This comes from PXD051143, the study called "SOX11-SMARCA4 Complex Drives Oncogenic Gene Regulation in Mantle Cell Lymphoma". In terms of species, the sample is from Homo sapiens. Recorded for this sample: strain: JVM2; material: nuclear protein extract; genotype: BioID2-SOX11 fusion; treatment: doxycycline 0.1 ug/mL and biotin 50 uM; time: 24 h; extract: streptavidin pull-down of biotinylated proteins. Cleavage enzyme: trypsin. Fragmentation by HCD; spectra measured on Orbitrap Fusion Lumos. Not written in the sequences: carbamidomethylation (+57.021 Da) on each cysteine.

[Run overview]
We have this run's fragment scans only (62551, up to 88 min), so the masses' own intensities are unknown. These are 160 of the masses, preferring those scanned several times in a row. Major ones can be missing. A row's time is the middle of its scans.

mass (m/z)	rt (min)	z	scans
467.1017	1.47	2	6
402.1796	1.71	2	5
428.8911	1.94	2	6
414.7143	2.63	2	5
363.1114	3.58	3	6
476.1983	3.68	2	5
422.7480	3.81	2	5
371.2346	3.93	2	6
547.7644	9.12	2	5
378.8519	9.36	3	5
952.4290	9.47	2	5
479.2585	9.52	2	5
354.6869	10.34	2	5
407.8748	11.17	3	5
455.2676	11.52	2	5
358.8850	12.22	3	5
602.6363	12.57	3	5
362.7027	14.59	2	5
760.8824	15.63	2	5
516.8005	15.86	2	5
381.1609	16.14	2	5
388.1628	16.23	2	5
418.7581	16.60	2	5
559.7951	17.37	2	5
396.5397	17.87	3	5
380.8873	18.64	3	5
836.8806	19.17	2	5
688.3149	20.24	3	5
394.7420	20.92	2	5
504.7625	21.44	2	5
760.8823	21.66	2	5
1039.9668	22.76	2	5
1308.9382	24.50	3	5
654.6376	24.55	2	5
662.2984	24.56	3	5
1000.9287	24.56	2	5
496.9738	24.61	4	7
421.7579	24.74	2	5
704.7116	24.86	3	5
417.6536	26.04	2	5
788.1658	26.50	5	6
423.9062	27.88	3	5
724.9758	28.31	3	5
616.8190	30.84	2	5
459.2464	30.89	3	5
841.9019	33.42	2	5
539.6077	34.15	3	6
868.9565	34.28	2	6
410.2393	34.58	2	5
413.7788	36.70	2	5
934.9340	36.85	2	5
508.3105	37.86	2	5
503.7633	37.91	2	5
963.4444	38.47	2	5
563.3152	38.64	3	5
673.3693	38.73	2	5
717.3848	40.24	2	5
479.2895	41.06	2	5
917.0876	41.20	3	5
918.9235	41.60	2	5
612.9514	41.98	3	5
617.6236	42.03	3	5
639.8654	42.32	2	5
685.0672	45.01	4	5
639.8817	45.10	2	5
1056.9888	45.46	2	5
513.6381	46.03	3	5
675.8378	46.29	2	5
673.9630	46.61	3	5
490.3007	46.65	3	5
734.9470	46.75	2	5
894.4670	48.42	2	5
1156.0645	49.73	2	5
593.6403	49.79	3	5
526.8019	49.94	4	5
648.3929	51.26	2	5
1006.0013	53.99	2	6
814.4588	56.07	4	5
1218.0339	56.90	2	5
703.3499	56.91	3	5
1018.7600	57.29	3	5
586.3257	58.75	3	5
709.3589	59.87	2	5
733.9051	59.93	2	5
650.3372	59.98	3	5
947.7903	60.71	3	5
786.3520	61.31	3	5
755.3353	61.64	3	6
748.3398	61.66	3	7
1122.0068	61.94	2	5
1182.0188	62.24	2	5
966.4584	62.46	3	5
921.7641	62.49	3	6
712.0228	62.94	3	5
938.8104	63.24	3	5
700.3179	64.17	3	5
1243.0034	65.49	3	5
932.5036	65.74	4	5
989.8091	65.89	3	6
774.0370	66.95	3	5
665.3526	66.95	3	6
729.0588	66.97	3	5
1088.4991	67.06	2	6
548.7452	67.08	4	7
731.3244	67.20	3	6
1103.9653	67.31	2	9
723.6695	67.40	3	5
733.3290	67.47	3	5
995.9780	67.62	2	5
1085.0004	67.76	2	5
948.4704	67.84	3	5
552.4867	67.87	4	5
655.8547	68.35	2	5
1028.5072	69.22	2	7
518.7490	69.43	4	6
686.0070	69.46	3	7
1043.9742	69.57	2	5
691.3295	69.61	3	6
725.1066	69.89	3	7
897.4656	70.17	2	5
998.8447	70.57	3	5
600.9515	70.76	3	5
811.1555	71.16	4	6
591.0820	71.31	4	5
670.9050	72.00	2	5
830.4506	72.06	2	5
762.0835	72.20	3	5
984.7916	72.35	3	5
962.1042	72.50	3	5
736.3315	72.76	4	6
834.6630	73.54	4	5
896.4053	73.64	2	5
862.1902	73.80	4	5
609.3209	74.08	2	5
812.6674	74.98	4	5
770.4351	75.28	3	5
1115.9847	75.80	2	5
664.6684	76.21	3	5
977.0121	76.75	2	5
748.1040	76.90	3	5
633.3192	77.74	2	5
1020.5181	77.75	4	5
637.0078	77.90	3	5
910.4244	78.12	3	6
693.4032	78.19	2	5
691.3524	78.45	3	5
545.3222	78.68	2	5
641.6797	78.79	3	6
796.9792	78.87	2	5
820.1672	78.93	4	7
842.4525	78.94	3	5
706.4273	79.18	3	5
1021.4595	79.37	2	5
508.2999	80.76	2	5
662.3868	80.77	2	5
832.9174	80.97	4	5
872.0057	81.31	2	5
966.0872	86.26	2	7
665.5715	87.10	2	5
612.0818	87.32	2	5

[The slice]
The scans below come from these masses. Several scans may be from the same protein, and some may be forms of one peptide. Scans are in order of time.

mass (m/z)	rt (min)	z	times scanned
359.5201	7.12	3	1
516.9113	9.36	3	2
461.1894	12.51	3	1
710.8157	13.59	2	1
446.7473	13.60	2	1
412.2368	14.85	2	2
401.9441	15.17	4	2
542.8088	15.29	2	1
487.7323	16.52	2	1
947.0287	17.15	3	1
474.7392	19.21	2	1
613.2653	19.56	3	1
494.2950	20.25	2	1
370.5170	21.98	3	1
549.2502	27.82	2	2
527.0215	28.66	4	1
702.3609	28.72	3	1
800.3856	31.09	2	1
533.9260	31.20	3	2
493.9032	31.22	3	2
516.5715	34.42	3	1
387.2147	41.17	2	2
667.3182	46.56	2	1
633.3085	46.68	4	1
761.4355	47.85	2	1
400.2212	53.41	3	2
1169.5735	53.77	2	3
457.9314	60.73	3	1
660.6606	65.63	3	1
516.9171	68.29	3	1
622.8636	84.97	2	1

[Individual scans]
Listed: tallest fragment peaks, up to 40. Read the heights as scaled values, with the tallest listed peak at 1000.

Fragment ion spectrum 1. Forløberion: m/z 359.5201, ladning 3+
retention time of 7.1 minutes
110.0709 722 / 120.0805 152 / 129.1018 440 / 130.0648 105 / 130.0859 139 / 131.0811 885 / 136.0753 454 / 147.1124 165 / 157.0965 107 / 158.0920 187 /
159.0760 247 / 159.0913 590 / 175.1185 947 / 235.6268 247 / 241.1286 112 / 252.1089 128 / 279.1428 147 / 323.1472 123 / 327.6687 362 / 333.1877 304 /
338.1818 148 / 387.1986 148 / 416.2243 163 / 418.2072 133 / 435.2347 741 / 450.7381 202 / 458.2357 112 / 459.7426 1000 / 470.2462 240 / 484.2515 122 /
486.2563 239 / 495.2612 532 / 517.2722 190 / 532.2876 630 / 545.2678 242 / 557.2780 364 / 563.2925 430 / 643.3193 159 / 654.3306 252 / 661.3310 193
Peak annotations: 175.1185 y(1) | 338.1818 y(2) | 435.2347 y(3) | 532.2876 y(4) | 661.3310 y(5) | 459.7426 y(7)++ | 495.2612 y(8)++ | 159.0760 b(2) | 416.2243 b(4) | 545.2678 b(5) | 158.0920 y(1)-NH3 | 418.2072 y(3)-NH3 | 643.3193 y(5)-H2O | 450.7381 y(7)-H2O++ | 486.2563 y(8)-H2O++ | 131.0811 a(2) | 517.2722 a(5) | 387.1986 TRE internal | 458.2357 ATRE internal | 484.2515 TREP internal | 136.0753 imm. Y
Ranked matches:
1) SATREPPYR, probability 0.99

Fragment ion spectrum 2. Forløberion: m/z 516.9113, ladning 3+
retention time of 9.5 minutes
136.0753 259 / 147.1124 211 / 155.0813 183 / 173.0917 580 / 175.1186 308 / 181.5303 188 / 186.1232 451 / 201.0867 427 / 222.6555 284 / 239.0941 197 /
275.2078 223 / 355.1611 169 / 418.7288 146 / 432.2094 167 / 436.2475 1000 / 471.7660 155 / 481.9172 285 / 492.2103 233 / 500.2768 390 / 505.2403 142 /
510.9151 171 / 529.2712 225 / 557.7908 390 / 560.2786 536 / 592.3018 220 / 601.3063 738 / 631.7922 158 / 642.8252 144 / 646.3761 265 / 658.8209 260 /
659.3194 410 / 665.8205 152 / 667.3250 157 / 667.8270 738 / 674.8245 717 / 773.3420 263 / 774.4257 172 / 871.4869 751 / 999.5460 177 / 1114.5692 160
Peak annotations: 147.1124 y(1) | 275.2078 y(2) | 646.3761 y(5) | 871.4869 y(7) | 436.2475 y(7)++ | 471.7660 y(8)++ | 999.5460 y(9) | 500.2768 y(9)++ | 1114.5692 y(10) | 557.7908 y(10)++ | 601.3063 y(11)++ | 674.8245 y(12)++ | 201.0867 b(2) | 592.3018 y(11)-H2O++ | 642.8252 y(12)-CH4SO++ | 665.8205 y(12)-H2O++ | 173.0917 a(2) | 355.1611 PQE internal
Ranked matches:
1) AEM[Oxidation]SN[Deamidated]GAPQELEKK, probability 0.99

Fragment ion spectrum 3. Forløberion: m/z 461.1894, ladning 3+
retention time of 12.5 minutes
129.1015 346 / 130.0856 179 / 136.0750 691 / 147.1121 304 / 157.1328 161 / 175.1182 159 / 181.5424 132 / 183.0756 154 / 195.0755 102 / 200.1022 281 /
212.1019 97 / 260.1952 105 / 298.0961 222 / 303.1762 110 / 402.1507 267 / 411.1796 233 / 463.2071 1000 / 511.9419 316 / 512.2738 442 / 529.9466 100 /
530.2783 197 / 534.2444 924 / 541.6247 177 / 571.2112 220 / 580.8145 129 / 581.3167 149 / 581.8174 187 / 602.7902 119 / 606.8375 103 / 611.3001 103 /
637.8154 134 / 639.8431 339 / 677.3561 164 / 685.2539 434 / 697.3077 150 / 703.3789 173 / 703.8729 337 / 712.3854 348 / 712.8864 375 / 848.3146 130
Peak annotations: 175.1182 y(1) | 303.1762 y(2) | 463.2071 y(3) | 534.2444 y(4) | 697.3077 y(5) | 298.0961 b(2) | 411.1796 b(3) | 571.2112 b(4) | 685.2539 b(5) | 848.3146 b(6) | 136.0750 imm. Y
Ranked matches:
1) CHLCNYACQR, probability 0.99

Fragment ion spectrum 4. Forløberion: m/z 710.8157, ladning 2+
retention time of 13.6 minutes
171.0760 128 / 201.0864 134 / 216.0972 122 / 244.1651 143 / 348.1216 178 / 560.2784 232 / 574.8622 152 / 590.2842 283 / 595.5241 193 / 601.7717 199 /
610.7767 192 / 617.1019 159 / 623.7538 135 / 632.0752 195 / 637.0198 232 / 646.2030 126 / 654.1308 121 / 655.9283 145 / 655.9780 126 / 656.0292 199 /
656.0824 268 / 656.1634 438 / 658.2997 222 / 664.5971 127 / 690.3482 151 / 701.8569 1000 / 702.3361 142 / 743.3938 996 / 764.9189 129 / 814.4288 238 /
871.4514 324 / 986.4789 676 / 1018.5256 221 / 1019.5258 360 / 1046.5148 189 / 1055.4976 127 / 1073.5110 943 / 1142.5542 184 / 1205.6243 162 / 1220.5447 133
Against scan 2, this peptide measures about 128.10 Da lighter. Recurring here: that scan's b(2). Shifted by that mass, divided by the ion's charge: that scan's y(7) to 743.3938 (y(6) here), y(9) to 871.4514 (y(8) here), y(10) to 986.4789 (y(9) here), y(12)++ to 610.7767 (y(11)++ here).
Peak annotations: 743.3938 y(6) | 814.4288 y(7) | 871.4514 y(8) | 986.4789 y(9) | 1073.5110 y(10) | 1220.5447 y(11) | 610.7767 y(11)++ | 201.0864 b(2) | 348.1216 b(3) | 1055.4976 y(10)-H2O | 601.7717 y(11)-H2O++
Ranked matches:
1) AEM[Oxidation]SN[Deamidated]GAPQELEK, probability 0.99

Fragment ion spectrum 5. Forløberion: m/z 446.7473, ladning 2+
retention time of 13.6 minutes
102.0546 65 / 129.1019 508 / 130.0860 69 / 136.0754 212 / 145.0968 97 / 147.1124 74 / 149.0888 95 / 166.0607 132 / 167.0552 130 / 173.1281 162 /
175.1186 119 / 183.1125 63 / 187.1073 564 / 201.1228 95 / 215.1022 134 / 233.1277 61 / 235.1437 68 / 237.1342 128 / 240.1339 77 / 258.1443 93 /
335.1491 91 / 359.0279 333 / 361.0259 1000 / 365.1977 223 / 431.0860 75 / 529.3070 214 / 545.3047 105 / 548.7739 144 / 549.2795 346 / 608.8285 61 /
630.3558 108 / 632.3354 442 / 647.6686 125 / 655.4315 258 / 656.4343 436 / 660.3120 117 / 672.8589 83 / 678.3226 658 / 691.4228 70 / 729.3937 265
Peak annotations: 175.1186 y(1) | 529.3070 y(5) | 630.3558 y(6) | 235.1437 a(2) | 136.0754 imm. Y
Ranked matches:
1) VYTPVASR, probability 0.90

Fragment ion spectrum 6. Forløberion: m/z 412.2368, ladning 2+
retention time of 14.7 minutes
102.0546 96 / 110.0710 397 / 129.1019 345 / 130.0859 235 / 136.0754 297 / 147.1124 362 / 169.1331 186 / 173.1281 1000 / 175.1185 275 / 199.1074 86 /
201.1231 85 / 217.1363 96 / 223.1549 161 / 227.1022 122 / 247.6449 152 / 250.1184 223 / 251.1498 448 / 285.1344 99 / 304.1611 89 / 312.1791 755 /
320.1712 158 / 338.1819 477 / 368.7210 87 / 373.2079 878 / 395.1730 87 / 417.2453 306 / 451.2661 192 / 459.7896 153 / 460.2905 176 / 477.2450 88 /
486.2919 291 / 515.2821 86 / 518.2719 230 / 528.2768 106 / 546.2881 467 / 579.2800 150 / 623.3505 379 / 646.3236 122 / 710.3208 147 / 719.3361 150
Peak annotations: 147.1124 y(1) | 373.2079 y(3) | 486.2919 y(4) | 623.3505 y(5) | 312.1791 y(5)++ | 368.7210 y(6)++ | 201.1231 b(2) | 338.1819 b(3) | 451.2661 b(4) | 129.1019 y(1)-H2O | 130.0859 y(1)-NH3 | 320.1712 b(3)-H2O | 173.1281 a(2) | 199.1074 PE-CO internal | 223.1549 IH-CO internal | 227.1022 PE internal | 251.1498 IH internal | 477.2450 HLPE internal | 102.0546 imm. E | 110.0710 imm. H
Ranked matches:
1) SIHLPEK, probability 0.99

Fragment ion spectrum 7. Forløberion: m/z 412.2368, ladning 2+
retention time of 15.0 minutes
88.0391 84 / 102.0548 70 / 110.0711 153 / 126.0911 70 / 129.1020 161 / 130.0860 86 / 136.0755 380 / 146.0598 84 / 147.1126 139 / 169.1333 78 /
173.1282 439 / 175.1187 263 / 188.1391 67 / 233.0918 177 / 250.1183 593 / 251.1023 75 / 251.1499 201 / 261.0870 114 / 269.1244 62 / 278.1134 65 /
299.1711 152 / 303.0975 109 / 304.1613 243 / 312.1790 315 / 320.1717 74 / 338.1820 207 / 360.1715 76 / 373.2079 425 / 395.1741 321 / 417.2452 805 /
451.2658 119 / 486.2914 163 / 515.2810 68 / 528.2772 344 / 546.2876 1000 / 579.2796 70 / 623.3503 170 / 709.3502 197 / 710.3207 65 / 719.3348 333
The same precursor as scan 6 and at about the same time. Shared peaks include scan 6's b(3), b(4), y(1), y(3), y(4), y(5) and y(5)++.
Peak annotations: 147.1126 y(1) | 373.2079 y(3) | 486.2914 y(4) | 623.3503 y(5) | 312.1790 y(5)++ | 338.1820 b(3) | 451.2658 b(4) | 129.1020 y(1)-H2O | 130.0860 y(1)-NH3 | 320.1717 b(3)-H2O | 173.1282 a(2) | 102.0548 imm. E | 110.0711 imm. H
Ranked matches:
1) SIHLPEK, probability 0.99

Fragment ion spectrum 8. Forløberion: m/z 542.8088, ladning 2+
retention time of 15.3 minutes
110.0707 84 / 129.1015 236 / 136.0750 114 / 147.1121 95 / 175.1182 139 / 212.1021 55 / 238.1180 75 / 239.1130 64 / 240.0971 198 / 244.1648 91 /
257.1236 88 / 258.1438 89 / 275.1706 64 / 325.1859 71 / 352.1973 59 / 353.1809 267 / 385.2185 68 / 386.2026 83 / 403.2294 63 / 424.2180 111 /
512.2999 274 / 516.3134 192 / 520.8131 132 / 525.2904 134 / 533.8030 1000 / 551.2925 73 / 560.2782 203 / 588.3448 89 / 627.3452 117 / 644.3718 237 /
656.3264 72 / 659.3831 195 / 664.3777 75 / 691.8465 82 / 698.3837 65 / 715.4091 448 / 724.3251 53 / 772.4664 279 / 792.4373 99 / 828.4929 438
Peak annotations: 147.1121 y(1) | 275.1706 y(2) | 403.2294 y(3) | 516.3134 y(4) | 644.3718 y(5) | 715.4091 y(6) | 828.4929 y(7) | 257.1236 b(2) | 129.1015 y(1)-H2O | 258.1438 y(2)-NH3 | 385.2185 y(3)-H2O | 386.2026 y(3)-NH3 | 627.3452 y(5)-NH3 | 698.3837 y(6)-NH3 | 239.1130 b(2)-H2O | 240.0971 b(2)-NH3 | 352.1973 b(3)-H2O | 353.1809 b(3)-NH3 | 424.2180 b(4)-NH3 | 551.2925 b(5)-H2O | 664.3777 b(6)-H2O | 792.4373 b(7)-H2O | 533.8030 parent-H2O++
Ranked matches:
1) QQLAQLQQK, probability 0.99

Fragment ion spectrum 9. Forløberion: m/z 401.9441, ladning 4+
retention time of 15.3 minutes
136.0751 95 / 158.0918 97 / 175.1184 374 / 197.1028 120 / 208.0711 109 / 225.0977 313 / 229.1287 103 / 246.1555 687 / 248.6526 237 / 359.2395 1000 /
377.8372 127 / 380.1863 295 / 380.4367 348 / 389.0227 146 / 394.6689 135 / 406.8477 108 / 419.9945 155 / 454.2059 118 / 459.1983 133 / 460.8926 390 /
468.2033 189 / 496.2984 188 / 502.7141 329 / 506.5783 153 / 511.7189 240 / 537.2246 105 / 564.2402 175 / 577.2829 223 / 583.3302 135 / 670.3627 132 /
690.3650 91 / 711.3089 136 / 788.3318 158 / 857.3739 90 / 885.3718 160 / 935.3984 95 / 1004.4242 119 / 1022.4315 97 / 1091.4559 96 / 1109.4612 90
Peak annotations: 175.1184 y(1) | 246.1555 y(2) | 359.2395 y(3) | 496.2984 y(4) | 248.6526 y(4)++ | 583.3302 y(5) | 670.3627 y(6) | 460.8926 y(11)+++ | 506.5783 y(12)+++ | 380.1863 y(12)++++ | 225.0977 b(2) | 788.3318 b(6) | 394.6689 b(6)++ | 935.3984 b(7) | 468.2033 b(7)++ | 1022.4315 b(8) | 511.7189 b(8)++ | 1109.4612 b(9) | 158.0918 y(1)-NH3 | 229.1287 y(2)-NH3 | 459.1983 b(7)-H2O++ | 1004.4242 b(8)-H2O | 502.7141 b(8)-H2O++ | 1091.4559 b(9)-H2O | 197.1028 a(2) | 564.2402 DRYE internal | 136.0751 imm. Y | 380.4367 y(12)++++ isotope
Ranked matches:
1) SHDRYEFSSHIAR, probability 0.99

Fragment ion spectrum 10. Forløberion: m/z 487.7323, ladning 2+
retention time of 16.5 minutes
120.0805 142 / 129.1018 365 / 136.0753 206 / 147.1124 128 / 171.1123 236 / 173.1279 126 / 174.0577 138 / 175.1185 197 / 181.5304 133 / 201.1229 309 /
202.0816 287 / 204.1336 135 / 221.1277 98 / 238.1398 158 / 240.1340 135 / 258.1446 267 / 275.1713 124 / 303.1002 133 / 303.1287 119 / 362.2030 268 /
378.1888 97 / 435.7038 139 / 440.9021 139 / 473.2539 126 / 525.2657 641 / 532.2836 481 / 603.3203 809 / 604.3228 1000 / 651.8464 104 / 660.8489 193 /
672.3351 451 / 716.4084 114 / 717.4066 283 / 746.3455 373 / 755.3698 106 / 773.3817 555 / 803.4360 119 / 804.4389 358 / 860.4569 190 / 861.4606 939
Peak annotations: 147.1124 y(1) | 204.1336 y(2) | 275.1713 y(3) | 362.2030 y(4) | 525.2657 y(5) | 672.3351 y(6) | 773.3817 y(7) | 202.0816 b(2) | 303.1287 b(3) | 129.1018 y(1)-H2O | 258.1446 y(3)-NH3 | 755.3698 y(7)-H2O | 378.1888 y(7)-H2O++ | 435.7038 y(8)-NH3++ | 120.0805 imm. F | 136.0753 imm. Y
Ranked matches:
1) SNTFYSAGK, probability 0.99
Apparently also in the isolation window: IGSLASGNVR [z=2] - 171.1123 b(2) | 175.1185 y(1) | 532.2836 y(5) | 603.3203 y(6) | 716.4084 y(7) | 803.4360 y(8) | 860.4569 y(9)

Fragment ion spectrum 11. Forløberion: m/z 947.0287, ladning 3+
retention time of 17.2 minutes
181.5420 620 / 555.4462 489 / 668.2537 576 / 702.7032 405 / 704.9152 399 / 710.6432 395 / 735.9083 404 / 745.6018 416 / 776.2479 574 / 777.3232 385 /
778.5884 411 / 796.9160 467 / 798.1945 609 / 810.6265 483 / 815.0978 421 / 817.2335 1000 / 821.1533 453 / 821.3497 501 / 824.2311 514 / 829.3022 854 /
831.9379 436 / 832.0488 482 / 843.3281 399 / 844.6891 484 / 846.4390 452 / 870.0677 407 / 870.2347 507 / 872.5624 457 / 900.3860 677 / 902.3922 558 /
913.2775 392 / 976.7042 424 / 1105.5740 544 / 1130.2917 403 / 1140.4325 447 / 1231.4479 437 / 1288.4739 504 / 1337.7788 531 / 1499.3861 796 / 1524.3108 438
Peak annotations: 668.2537 y(6) | 1140.4325 y(10) | 843.3281 b(7) | 1231.4479 b(11) | 1288.4739 b(12)
Ranked matches:
1) SHEM[Oxidation]ENVDSGEGPANEDEDIGDDSM[Oxidation]K, probability 0.60

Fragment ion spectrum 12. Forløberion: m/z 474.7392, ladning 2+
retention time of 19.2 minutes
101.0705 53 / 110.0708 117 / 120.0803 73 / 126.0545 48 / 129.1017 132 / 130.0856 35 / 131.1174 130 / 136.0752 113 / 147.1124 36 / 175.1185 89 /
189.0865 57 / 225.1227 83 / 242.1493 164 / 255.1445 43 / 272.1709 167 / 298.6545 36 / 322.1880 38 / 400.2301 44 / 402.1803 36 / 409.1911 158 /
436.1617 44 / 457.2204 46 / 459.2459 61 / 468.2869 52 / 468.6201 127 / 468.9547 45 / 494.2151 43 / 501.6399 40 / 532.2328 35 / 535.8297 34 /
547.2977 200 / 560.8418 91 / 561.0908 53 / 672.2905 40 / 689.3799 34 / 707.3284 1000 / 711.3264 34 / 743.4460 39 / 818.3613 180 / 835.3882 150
Peak annotations: 175.1185 y(1) | 272.1709 y(2) | 400.2301 y(3) | 547.2977 y(4) | 707.3284 y(5) | 835.3882 y(6) | 242.1493 b(2) | 402.1803 b(3) | 255.1445 y(2)-NH3 | 818.3613 y(6)-NH3 | 225.1227 b(2)-NH3 | 436.1617 QCF internal | 101.0705 imm. Q | 120.0803 imm. F
Ranked matches:
1) LQCFQPR, probability 0.99

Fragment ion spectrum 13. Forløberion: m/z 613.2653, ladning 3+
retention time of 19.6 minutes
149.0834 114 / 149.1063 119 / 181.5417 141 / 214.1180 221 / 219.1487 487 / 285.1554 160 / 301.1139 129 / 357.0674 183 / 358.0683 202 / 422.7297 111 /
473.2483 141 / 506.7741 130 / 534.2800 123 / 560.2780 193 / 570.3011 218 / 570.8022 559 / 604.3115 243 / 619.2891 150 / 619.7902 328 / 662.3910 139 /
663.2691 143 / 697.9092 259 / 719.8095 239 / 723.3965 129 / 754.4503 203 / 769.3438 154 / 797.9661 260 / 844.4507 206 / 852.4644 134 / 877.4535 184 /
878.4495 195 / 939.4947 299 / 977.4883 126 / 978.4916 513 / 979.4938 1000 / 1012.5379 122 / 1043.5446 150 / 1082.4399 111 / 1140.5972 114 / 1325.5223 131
Peak annotations: 1082.4399 y(9) | 1325.5223 y(11) | 663.2691 y(11)++ | 719.8095 y(12)++ | 769.3438 y(13)++ | 301.1139 b(3)
Ranked matches:
1) DGQVINETSQ[Deamidated]HHDDLE, probability 0.65
2) DGQVIN[Deamidated]ETSQHHDDLE, probability 0.05

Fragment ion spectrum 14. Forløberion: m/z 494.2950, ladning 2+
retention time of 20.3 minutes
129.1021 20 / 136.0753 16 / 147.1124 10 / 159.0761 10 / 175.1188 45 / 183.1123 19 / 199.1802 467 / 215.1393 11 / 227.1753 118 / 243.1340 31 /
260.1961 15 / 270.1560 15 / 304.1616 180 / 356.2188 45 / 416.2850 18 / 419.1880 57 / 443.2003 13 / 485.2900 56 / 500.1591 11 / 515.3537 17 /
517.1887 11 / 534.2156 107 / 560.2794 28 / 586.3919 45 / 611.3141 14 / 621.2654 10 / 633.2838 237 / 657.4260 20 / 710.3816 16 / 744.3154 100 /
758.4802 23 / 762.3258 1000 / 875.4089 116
Peak annotations: 147.1124 y(1) | 260.1961 y(2) | 416.2850 y(4) | 515.3537 y(5) | 586.3919 y(6) | 657.4260 y(7) | 758.4802 y(8) | 129.1021 y(1)-H2O | 611.3141 b(7)-H2O | 710.3816 b(8)-H2O | 485.2900 parent-H2O++
Ranked matches:
1) QTTAAVGVLK, probability 0.90

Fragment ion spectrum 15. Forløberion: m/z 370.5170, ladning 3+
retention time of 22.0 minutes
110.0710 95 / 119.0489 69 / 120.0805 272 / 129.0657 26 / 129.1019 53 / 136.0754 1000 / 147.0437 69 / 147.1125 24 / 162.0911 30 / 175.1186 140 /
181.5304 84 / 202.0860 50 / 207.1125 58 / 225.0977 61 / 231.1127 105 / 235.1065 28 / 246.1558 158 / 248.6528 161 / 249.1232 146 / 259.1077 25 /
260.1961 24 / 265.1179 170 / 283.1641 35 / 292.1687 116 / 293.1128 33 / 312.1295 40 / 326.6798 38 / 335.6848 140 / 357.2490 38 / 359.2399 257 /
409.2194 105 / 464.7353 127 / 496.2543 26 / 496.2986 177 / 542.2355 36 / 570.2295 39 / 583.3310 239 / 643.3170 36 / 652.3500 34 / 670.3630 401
Against scan 9, the neutral mass is about 495.22 Da lighter. The peaks in common include scan 9's y(1), y(2), y(3), y(4), y(4)++, y(5) and y(6). Moved by the same mass: that scan's b(6) to 293.1128 (b(2) here).
Peak annotations: 175.1186 y(1) | 246.1558 y(2) | 359.2399 y(3) | 496.2986 y(4) | 248.6528 y(4)++ | 583.3310 y(5) | 292.1687 y(5)++ | 670.3630 y(6) | 335.6848 y(6)++ | 409.2194 y(7)++ | 293.1128 b(2) | 283.1641 y(5)-H2O++ | 652.3500 y(6)-H2O | 326.6798 y(6)-H2O++ | 464.7353 y(8)-H2O++ | 265.1179 a(2) | 207.1125 FS-CO internal | 225.0977 SH internal | 235.1065 FS internal | 312.1295 SSH internal | 110.0710 imm. H | 120.0805 imm. F | 136.0754 imm. Y
Ranked matches:
1) YEFSSHIAR, probability 0.99

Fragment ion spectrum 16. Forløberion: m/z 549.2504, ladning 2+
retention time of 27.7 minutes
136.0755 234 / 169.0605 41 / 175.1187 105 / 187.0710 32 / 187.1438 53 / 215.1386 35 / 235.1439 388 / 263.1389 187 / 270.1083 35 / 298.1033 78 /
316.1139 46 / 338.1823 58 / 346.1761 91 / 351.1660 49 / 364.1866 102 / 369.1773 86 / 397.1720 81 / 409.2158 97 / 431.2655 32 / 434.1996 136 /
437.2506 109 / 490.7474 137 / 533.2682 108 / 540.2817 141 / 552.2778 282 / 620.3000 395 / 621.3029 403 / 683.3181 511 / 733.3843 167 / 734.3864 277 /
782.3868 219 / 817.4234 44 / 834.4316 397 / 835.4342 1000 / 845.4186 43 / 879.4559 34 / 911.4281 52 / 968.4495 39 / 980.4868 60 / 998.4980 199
Peak annotations: 175.1187 y(1) | 338.1823 y(2) | 437.2506 y(3) | 552.2778 y(4) | 683.3181 y(5) | 782.3868 y(6) | 911.4281 y(7) | 968.4495 y(8) | 187.0710 b(2) | 316.1139 b(3) | 169.0605 b(2)-H2O | 298.1033 b(3)-H2O | 397.1720 b(4)-H2O | 136.0755 imm. Y
Ranked matches:
1) EGEVMDVYR, probability 0.99
Apparently also in the isolation window: VYTLSVSGDR [z=2] - 263.1389 b(2) | 364.1866 b(3) | 434.1996 y(4) | 533.2682 y(5) | 620.3000 y(6) | 733.3843 y(7) | 834.4316 y(8)

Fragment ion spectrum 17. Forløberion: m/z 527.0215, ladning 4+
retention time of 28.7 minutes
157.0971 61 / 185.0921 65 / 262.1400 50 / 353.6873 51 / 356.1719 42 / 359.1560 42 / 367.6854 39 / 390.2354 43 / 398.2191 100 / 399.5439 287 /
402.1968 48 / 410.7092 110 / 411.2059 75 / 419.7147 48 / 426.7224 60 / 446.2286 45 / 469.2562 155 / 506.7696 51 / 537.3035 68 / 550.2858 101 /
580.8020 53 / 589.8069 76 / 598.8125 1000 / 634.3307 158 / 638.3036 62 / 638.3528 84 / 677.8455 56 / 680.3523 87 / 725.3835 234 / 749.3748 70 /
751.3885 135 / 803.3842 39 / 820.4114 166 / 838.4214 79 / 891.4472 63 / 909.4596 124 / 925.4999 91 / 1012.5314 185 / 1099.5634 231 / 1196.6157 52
Peak annotations: 262.1400 y(2) | 390.2354 y(3) | 537.3035 y(4) | 638.3528 y(5) | 725.3835 y(6) | 925.4999 y(8) | 1012.5314 y(9) | 506.7696 y(9)++ | 1099.5634 y(10) | 550.2858 y(10)++ | 1196.6157 y(11) | 598.8125 y(11)++ | 399.5439 y(11)+++ | 634.3307 y(12)++ | 677.8455 y(13)++ | 398.2191 b(3) | 469.2562 b(4) | 680.3523 b(6) | 751.3885 b(7) | 838.4214 b(8) | 419.7147 b(8)++ | 909.4596 b(9) | 589.8069 y(11)-H2O++ | 367.6854 b(7)-NH3++ | 820.4114 b(8)-H2O | 410.7092 b(8)-H2O++ | 411.2059 b(8)-NH3++ | 891.4472 b(9)-H2O | 446.2286 b(9)-H2O++ | 157.0971 PS-CO internal | 185.0921 PS internal | 356.1719 FHA internal | 359.1560 PSSS internal
Ranked matches:
1) IFHAPNASAPSSSLSTFKDK, probability 0.99

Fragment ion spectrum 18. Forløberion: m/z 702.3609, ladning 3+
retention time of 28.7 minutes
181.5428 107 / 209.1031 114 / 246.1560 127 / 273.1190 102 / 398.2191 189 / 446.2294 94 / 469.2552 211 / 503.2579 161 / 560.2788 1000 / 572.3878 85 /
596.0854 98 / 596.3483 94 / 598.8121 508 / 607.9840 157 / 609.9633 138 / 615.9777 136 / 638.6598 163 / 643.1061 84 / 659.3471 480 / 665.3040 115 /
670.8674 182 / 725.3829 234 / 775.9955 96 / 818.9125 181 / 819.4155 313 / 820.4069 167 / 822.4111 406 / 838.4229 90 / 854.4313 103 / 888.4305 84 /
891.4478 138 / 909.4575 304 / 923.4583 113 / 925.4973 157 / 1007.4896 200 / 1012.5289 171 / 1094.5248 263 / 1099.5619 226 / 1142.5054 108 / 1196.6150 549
The same neutral mass as scan 17, at another charge and at about the same time. Recurring here: scan 17's b(8), b(9), y(6), y(8), y(9), y(10), y(11) and y(11)++.
Peak annotations: 725.3829 y(6) | 925.4973 y(8) | 1012.5289 y(9) | 1099.5619 y(10) | 1196.6150 y(11) | 598.8121 y(11)++ | 818.9125 y(16)++ | 854.4313 y(17)++ | 398.2191 b(3) | 469.2552 b(4) | 838.4229 b(8) | 909.4575 b(9) | 820.4069 b(8)-H2O | 891.4478 b(9)-H2O | 446.2294 b(9)-H2O++ | 209.1031 HA internal | 273.1190 NAS internal | 819.4155 y(16)++ isotope
Ranked matches:
1) IFHAPNASAPSSSLSTFKDK, probability 0.90

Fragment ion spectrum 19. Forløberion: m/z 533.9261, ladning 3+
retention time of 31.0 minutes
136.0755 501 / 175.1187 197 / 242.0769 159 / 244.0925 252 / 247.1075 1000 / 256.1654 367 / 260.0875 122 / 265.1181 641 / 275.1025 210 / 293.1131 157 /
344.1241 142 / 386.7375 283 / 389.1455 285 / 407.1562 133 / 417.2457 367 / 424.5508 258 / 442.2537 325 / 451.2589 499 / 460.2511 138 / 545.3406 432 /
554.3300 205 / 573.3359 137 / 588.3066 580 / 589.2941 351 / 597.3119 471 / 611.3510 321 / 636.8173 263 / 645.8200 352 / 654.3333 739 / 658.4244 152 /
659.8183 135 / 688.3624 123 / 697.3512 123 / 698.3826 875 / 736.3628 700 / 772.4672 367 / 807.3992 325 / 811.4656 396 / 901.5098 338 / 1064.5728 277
Peak annotations: 175.1187 y(1) | 417.2457 y(3) | 545.3406 y(4) | 658.4244 y(5) | 772.4672 y(6) | 386.7375 y(6)++ | 901.5098 y(7) | 451.2589 y(7)++ | 1064.5728 y(8) | 597.3119 y(9)++ | 654.3333 y(10)++ | 293.1131 b(2) | 407.1562 b(3) | 442.2537 y(7)-H2O++ | 588.3066 y(9)-H2O++ | 645.8200 y(10)-NH3++ | 275.1025 b(2)-H2O | 389.1455 b(3)-H2O | 265.1181 a(2) | 244.0925 NE internal | 136.0755 imm. Y
Ranked matches:
1) EYNEYENIKLER, probability 0.99
Apparently also in the isolation window: DGSAFEDGLR [z=2] - 260.0875 b(3) | 460.2511 y(4) | 589.2941 y(5) | 736.3628 y(6) | 807.3992 y(7)

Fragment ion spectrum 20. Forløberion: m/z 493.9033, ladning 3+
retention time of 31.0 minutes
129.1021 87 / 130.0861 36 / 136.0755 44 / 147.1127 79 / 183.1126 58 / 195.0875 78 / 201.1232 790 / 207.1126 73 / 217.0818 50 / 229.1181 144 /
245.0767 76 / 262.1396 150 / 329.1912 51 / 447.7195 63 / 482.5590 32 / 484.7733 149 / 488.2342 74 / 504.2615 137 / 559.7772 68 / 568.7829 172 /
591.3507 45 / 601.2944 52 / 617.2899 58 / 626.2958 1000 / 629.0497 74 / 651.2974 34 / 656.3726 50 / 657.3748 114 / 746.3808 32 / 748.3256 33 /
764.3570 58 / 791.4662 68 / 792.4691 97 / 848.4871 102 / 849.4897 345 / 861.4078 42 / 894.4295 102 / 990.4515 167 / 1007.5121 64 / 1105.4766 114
Peak annotations: 147.1127 y(1) | 262.1396 y(2) | 488.2342 y(4) | 651.2974 y(5) | 894.4295 y(7) | 447.7195 y(7)++ | 1007.5121 y(8) | 504.2615 y(8)++ | 568.7829 y(9)++ | 626.2958 y(10)++ | 229.1181 b(2) | 129.1021 y(1)-H2O | 130.0861 y(1)-NH3 | 559.7772 y(9)-H2O++ | 617.2899 y(10)-H2O++ | 201.1232 a(2) | 217.0818 DE-CO internal | 245.0767 DE internal | 136.0755 imm. Y
Ranked matches:
1) DLDELSRYPEDK, probability 0.99

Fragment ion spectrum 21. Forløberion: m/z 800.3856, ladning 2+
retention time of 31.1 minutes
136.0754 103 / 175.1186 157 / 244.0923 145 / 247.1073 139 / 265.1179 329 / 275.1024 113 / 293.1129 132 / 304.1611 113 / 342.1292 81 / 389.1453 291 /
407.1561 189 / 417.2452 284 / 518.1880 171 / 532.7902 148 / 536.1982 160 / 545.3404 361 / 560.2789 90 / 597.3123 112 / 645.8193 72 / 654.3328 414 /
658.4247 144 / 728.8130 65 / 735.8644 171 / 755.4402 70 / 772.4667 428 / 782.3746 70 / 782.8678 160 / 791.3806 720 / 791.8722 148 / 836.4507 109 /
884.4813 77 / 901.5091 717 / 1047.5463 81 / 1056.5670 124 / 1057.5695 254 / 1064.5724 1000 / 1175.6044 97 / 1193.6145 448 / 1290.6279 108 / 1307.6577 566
Same neutral mass as scan 19, at another charge and at about the same time. The peaks in common include scan 19's y(3), y(4), y(5), y(6), y(7), y(8), y(9)++ and y(10)++.
Peak annotations: 175.1186 y(1) | 304.1611 y(2) | 417.2452 y(3) | 545.3404 y(4) | 658.4247 y(5) | 772.4667 y(6) | 901.5091 y(7) | 1064.5724 y(8) | 532.7902 y(8)++ | 1193.6145 y(9) | 597.3123 y(9)++ | 1307.6577 y(10) | 654.3328 y(10)++ | 735.8644 y(11)++ | 293.1129 b(2) | 407.1561 b(3) | 536.1982 b(4) | 755.4402 y(6)-NH3 | 884.4813 y(7)-NH3 | 1047.5463 y(8)-NH3 | 1175.6044 y(9)-H2O | 1290.6279 y(10)-NH3 | 645.8193 y(10)-NH3++ | 275.1024 b(2)-H2O | 389.1453 b(3)-H2O | 518.1880 b(4)-H2O | 265.1179 a(2) | 791.3806 parent-H2O++ | 791.8722 parent-NH3++ | 244.0923 NE internal | 136.0754 imm. Y
Ranked matches:
1) EYNEYENIKLER, probability 0.99

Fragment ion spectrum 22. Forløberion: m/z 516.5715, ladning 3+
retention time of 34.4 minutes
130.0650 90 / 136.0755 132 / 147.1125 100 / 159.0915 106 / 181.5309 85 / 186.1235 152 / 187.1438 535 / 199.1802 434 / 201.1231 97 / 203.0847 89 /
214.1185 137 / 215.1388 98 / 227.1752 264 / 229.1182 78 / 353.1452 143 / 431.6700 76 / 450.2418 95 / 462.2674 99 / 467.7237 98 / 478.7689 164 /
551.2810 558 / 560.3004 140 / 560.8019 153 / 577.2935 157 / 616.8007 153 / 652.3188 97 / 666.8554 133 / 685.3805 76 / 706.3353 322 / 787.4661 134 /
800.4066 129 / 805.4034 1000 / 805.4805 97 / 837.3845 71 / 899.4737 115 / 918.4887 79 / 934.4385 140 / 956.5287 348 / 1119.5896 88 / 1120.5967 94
Peak annotations: 147.1125 y(1) | 685.3805 y(5) | 800.4066 y(6) | 899.4737 y(7) | 450.2418 y(7)++ | 551.2810 y(9)++ | 616.8007 y(10)++ | 652.3188 y(11)++
Ranked matches:
1) EDAMAMVDHCLKK, probability 0.99

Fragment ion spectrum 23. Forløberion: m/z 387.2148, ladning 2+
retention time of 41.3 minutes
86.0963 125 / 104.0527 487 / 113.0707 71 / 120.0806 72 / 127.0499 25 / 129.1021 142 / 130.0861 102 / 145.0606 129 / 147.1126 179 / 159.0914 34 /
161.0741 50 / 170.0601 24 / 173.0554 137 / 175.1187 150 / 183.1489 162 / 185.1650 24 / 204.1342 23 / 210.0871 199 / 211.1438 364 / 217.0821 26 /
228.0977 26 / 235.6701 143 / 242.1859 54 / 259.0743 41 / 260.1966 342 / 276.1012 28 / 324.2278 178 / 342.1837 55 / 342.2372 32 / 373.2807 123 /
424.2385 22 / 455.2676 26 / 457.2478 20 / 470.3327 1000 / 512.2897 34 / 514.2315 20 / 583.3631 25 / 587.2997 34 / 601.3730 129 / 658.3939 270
Peak annotations: 147.1126 y(1) | 260.1966 y(2) | 373.2807 y(3) | 470.3327 y(4) | 235.6701 y(4)++ | 601.3730 y(5) | 658.3939 y(6) | 173.0554 b(2) | 514.2315 b(5) | 129.1021 y(1)-H2O | 130.0861 y(1)-NH3 | 242.1859 y(2)-H2O | 145.0606 a(2) | 276.1012 a(3) | 183.1489 PL-CO internal | 211.1438 PL internal | 324.2278 PLL internal | 342.1837 MPL internal | 455.2676 MPLL internal | 86.0963 imm. L/I | 104.0527 imm. M
Ranked matches:
1) N[Deamidated]GMPLLK, probability 0.99

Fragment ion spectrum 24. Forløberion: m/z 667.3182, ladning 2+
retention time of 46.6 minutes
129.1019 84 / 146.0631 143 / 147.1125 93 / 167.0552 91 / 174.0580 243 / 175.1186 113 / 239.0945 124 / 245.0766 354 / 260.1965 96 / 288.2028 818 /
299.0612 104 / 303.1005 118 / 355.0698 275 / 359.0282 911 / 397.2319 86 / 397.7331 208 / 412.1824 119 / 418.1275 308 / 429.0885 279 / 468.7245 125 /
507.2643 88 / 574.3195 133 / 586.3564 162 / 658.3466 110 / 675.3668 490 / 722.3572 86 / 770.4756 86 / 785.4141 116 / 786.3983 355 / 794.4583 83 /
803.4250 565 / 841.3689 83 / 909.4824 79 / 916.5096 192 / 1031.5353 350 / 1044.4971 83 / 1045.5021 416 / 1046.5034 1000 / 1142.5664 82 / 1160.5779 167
Peak annotations: 147.1125 y(1) | 260.1965 y(2) | 574.3195 y(5) | 675.3668 y(6) | 803.4250 y(7) | 916.5096 y(8) | 1031.5353 y(9) | 1160.5779 y(10) | 174.0580 b(1) | 303.1005 b(2) | 418.1275 b(3) | 129.1019 y(1)-H2O | 658.3466 y(6)-NH3 | 785.4141 y(7)-H2O | 786.3983 y(7)-NH3 | 507.2643 y(9)-H2O++ | 1142.5664 y(10)-H2O | 146.0631 a(1)
Ranked matches:
1) [Acetyl]-MEDIQTNAELK, probability 0.99

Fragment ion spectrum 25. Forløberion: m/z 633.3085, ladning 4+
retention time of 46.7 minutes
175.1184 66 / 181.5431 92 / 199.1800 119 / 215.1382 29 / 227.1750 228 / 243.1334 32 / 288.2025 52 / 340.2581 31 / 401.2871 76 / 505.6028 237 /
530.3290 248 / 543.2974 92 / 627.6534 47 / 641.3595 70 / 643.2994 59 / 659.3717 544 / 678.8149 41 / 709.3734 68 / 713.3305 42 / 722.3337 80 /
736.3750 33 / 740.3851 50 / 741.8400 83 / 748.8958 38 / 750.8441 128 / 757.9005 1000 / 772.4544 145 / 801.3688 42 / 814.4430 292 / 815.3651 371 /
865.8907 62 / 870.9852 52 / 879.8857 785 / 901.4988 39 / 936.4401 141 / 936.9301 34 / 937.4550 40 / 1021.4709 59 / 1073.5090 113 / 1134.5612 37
Peak annotations: 175.1184 y(1) | 288.2025 y(2) | 401.2871 y(3) | 530.3290 y(4) | 659.3717 y(5) | 772.4544 y(6) | 901.4988 y(7) | 736.3750 b(6) | 1073.5090 b(9) | 643.2994 b(11)++ | 678.8149 b(12)++ | 722.3337 b(13)++ | 750.8441 b(14)++ | 815.3651 b(15)++ | 879.8857 b(16)++ | 641.3595 y(5)-H2O | 713.3305 b(13)-H2O++ | 741.8400 b(14)-H2O++ | 199.1800 LL-CO internal | 215.1382 EI-CO internal | 227.1750 LL internal | 243.1334 EI internal
Ranked matches:
1) HRDEVVAEHPDASGEEIEELLR, probability 0.99

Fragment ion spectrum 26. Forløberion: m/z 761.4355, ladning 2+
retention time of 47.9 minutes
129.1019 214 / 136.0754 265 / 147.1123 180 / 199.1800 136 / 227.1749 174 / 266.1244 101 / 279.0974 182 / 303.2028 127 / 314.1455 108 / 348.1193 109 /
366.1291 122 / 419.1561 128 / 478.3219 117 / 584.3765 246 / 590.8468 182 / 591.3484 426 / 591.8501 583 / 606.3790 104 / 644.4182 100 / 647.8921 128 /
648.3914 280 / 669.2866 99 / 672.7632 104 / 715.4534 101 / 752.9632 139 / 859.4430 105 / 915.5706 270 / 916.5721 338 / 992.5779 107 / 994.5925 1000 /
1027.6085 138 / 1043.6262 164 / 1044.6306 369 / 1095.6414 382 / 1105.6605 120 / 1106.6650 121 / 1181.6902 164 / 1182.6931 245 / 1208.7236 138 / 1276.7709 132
Peak annotations: 147.1123 y(1) | 584.3765 y(5) | 994.5925 y(9) | 1095.6414 y(10) | 1208.7236 y(11) | 314.1455 b(4) | 129.1019 y(1)-H2O
Ranked matches:
1) AGNALTPELAPVQIK, probability 0.90

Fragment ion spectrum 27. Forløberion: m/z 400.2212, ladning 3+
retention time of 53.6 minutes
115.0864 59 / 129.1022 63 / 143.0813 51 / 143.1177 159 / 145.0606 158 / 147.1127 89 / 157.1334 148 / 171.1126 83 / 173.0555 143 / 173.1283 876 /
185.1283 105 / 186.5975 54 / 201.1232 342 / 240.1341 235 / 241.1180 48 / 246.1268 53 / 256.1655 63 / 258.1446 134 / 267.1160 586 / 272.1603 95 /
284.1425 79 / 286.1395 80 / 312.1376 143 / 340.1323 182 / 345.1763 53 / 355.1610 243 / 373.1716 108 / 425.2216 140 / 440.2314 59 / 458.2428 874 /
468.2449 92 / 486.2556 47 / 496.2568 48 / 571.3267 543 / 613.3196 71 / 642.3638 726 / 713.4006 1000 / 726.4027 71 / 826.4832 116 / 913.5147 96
Peak annotations: 147.1127 y(1) | 713.4006 y(6) | 826.4832 y(7) | 258.1446 b(2) | 373.1716 b(3) | 486.2556 b(4) | 642.3638 b(5) | 458.2428 b(8)++ | 129.1022 y(1)-H2O | 240.1341 b(2)-H2O | 241.1180 b(2)-NH3 | 355.1610 b(3)-H2O | 468.2449 b(4)-H2O | 345.1763 a(3)
Ranked matches:
1) KES[Formyl]LRSSVHK, probability 0.70
2) K[Formyl]ESLRSSVHK, probability 0.15

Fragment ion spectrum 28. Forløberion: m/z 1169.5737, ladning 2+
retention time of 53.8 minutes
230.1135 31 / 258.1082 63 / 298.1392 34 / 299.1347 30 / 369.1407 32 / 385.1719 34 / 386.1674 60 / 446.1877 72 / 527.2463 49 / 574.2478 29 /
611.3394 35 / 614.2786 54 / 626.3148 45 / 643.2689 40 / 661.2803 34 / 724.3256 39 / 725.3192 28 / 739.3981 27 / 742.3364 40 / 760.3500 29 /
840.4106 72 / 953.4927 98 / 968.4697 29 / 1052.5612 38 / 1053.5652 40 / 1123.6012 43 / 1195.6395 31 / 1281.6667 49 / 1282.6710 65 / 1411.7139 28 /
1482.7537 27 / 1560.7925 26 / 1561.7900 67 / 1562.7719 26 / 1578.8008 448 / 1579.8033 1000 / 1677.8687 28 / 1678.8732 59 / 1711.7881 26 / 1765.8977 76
Peak annotations: 611.3394 y(5) | 840.4106 y(7) | 953.4927 y(8) | 1052.5612 y(9) | 1123.6012 y(10) | 1281.6667 y(12) | 1578.8008 y(15) | 1677.8687 y(16) | 446.1877 b(4) | 574.2478 b(5) | 661.2803 b(6) | 760.3500 b(7) | 1560.7925 y(15)-H2O | 299.1347 b(3)-H2O | 643.2689 b(6)-H2O | 742.3364 b(7)-H2O | 230.1135 SAA internal | 298.1392 PAE internal | 385.1719 PAES internal | 386.1674 QEQ internal | 527.2463 PAESAA internal | 1053.5652 y(9) isotope | 1282.6710 y(12) isotope
Ranked matches:
1) STQEQSVPAESAAVLNDYSLTK, probability 0.90

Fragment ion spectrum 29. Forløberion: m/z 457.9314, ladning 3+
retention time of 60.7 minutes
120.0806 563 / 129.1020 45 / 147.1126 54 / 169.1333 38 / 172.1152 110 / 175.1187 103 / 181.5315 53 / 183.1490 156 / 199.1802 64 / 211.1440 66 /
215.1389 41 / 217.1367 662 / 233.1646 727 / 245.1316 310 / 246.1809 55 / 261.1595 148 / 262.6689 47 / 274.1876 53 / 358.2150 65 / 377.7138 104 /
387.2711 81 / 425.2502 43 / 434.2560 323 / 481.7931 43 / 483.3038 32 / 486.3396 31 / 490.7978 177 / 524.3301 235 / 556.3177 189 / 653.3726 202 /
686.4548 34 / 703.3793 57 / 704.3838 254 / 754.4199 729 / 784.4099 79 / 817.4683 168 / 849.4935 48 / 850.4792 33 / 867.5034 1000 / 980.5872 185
Peak annotations: 175.1187 y(1) | 274.1876 y(2) | 387.2711 y(3) | 524.3301 y(4) | 262.6689 y(4)++ | 653.3726 y(5) | 754.4199 y(6) | 377.7138 y(6)++ | 867.5034 y(7) | 434.2560 y(7)++ | 980.5872 y(8) | 490.7978 y(8)++ | 556.3177 y(9)++ | 261.1595 b(2) | 849.4935 y(7)-H2O | 850.4792 y(7)-NH3 | 425.2502 y(7)-H2O++ | 481.7931 y(8)-H2O++ | 233.1646 a(2) | 215.1389 LT internal | 217.1367 IM-CO internal | 245.1316 IM internal | 358.2150 IMI internal | 120.0806 imm. F
Ranked matches:
1) FIMILTEHLVR, probability 0.99

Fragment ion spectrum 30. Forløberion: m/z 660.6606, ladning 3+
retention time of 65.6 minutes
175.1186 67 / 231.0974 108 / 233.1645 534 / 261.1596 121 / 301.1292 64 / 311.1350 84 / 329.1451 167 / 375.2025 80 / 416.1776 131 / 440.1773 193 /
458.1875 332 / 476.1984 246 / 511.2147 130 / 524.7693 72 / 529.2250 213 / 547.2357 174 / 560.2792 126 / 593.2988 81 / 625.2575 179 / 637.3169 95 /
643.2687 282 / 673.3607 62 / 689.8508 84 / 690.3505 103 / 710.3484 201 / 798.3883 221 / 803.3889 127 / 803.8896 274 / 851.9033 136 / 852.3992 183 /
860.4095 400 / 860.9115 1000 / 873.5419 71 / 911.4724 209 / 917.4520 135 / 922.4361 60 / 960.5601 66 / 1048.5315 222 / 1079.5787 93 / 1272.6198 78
Peak annotations: 175.1186 y(1) | 798.3883 y(6) | 911.4724 y(7) | 1048.5315 y(8) | 524.7693 y(8)++ | 593.2988 y(9)++ | 1272.6198 y(10) | 710.3484 y(11)++ | 803.3889 y(12)++ | 860.4095 y(13)++ | 261.1596 b(2) | 375.2025 b(3) | 851.9033 y(13)-NH3++ | 233.1645 a(2) | 852.3992 y(13)-NH3++ isotope
Ranked matches:
1) FINWFSHHLSNFQFR, probability 0.99

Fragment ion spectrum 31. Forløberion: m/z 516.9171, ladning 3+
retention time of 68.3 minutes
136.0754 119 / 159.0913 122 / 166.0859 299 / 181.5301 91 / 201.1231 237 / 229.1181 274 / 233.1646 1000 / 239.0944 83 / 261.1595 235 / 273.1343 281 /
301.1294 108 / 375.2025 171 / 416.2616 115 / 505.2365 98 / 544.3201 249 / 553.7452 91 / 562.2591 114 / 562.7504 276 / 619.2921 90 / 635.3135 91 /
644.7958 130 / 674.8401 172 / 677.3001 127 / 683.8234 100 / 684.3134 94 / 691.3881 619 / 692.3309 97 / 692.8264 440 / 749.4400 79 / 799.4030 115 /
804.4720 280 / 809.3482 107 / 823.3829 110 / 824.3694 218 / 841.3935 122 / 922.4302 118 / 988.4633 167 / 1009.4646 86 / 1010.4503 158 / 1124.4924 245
Against scan 30, this peptide measures about 431.23 Da lighter. Recurring here: scan 30's b(2) and b(3). Moved by the same mass, divided by the ion's charge: scan 30's y(10) to 841.3935 (y(7) here), y(13)++ to 644.7958 (y(10)++ here).
Peak annotations: 166.0859 y(1) | 841.3935 y(7) | 988.4633 y(8) | 644.7958 y(10)++ | 261.1595 b(2) | 375.2025 b(3) | 635.3135 b(10)++ | 692.3309 b(11)++ | 823.3829 y(7)-H2O | 824.3694 y(7)-NH3 | 692.8264 y(11)-NH3++ | 683.8234 b(11)-NH3++ | 233.1646 a(2) | 201.1231 LS internal | 273.1343 NW-CO internal | 301.1294 NW internal | 159.0913 imm. W
Ranked matches:
1) FINWFSHHLSNF, probability 0.99

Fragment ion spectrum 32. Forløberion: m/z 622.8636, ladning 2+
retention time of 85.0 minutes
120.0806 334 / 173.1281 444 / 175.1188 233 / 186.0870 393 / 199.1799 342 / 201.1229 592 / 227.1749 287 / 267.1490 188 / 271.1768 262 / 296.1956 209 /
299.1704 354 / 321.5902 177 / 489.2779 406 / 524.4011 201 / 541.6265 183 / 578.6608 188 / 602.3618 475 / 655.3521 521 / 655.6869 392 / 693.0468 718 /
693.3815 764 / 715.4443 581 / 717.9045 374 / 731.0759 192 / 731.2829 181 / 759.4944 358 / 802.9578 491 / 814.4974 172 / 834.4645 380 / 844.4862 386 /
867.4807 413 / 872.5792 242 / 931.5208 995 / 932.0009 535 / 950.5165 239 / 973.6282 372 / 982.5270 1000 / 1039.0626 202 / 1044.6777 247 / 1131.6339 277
Peak annotations: 175.1188 y(1) | 489.2779 y(4) | 602.3618 y(5) | 715.4443 y(6) | 844.4862 y(7) | 931.5208 y(8) | 1131.6339 y(10) | 201.1229 b(2) | 271.1768 y(2)-NH3 | 296.1956 b(3)-H2O | 173.1281 a(2)
Ranked matches:
1) LSLSEILSNIR, probability 0.99

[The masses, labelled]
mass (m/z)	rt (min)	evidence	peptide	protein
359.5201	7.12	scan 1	SATREPPYR	MATR3
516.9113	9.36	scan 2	AEM[Oxidation]SN[Deamidated]GAPQELEKK	IKZF3
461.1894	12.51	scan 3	CHLCNYACQR	IKZF3
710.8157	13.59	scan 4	AEM[Oxidation]SN[Deamidated]GAPQELEK	IKZF3
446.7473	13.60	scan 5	VYTPVASR	RAD18
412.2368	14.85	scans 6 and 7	SIHLPEK	IKZF3
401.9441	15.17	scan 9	SHDRYEFSSHIAR	IKZF3
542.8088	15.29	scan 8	QQLAQLQQK	EPC2
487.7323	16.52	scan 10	SNTFYSAGK	THOC1
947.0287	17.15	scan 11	SHEM[Oxidation]ENVDSGEGPANEDEDIGDDSM[Oxidation]K (uncertain)	IKZF3, if the peptide is right
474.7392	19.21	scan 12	LQCFQPR	EPC2
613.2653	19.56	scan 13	DGQVINETSQ[Deamidated]HHDDLE (uncertain)	VIM, if the peptide is right
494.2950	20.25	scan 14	QTTAAVGVLK	RSBN1L
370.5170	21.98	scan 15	YEFSSHIAR	IKZF3
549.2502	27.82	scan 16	EGEVMDVYR	IKZF3
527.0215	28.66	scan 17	IFHAPNASAPSSSLSTFKDK	ADNP
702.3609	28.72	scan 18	IFHAPNASAPSSSLSTFKDK	ADNP
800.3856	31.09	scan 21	EYNEYENIKLER	IKZF3
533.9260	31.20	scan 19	EYNEYENIKLER	IKZF3
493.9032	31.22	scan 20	DLDELSRYPEDK	MATR3
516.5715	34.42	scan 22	EDAMAMVDHCLKK	MATR3
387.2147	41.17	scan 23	N[Deamidated]GMPLLK	IKZF3 (or a close relative)
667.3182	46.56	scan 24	[Acetyl]-MEDIQTNAELK	IKZF3
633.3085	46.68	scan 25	HRDEVVAEHPDASGEEIEELLR	NSD2
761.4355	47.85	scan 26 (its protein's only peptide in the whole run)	AGNALTPELAPVQIK	TFPT (rests on one peptide)
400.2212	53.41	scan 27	KES[Formyl]LRSSVHK (site uncertain)	RAD18
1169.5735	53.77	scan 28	STQEQSVPAESAAVLNDYSLTK	IKZF3
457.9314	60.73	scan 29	FIMILTEHLVR	NCBP1
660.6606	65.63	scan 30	FINWFSHHLSNFQFR	NCBP1
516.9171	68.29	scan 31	FINWFSHHLSNF	NCBP1
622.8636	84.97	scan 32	LSLSEILSNIR	EPC2

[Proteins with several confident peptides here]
- Scans 1, 20 and 22: 3 peptides of Matrin-3 (MATR3, P43243). These scans cover residues 121-132, 164-172 and 543-555 of its 847 residues.
- Scans 2, 3, 4, 6, 7, 9, 15, 16, 19, 21, 23, 24 and 28: 11 peptides of Zinc finger protein Aiolos (IKZF3, Q9UKT9). These scans cover residues 1-33, 92-103, 176-185, 349-369, 413-419, 445-453 and 489-501 of its 509 residues. 1 of the peptides could also come from a close relative. Scan 11 may belong here too.
- Scans 5 and 27: 2 peptides of E3 ubiquitin-protein ligase RAD18 (RAD18, Q9NS91). These scans cover residues 116-123 and 230-239 of its 495 residues.
- Scans 8, 12 and 32: 3 peptides of Enhancer of polycomb homolog 2 (EPC2, Q52LR7). These scans cover residues 511-521, 525-531 and 596-604 of its 807 residues.
- Scans 29, 30 and 31: 3 peptides of Nuclear cap-binding protein subunit 1 (NCBP1, Q09161). These scans cover residues 413-427 and 717-727 of its 790 residues.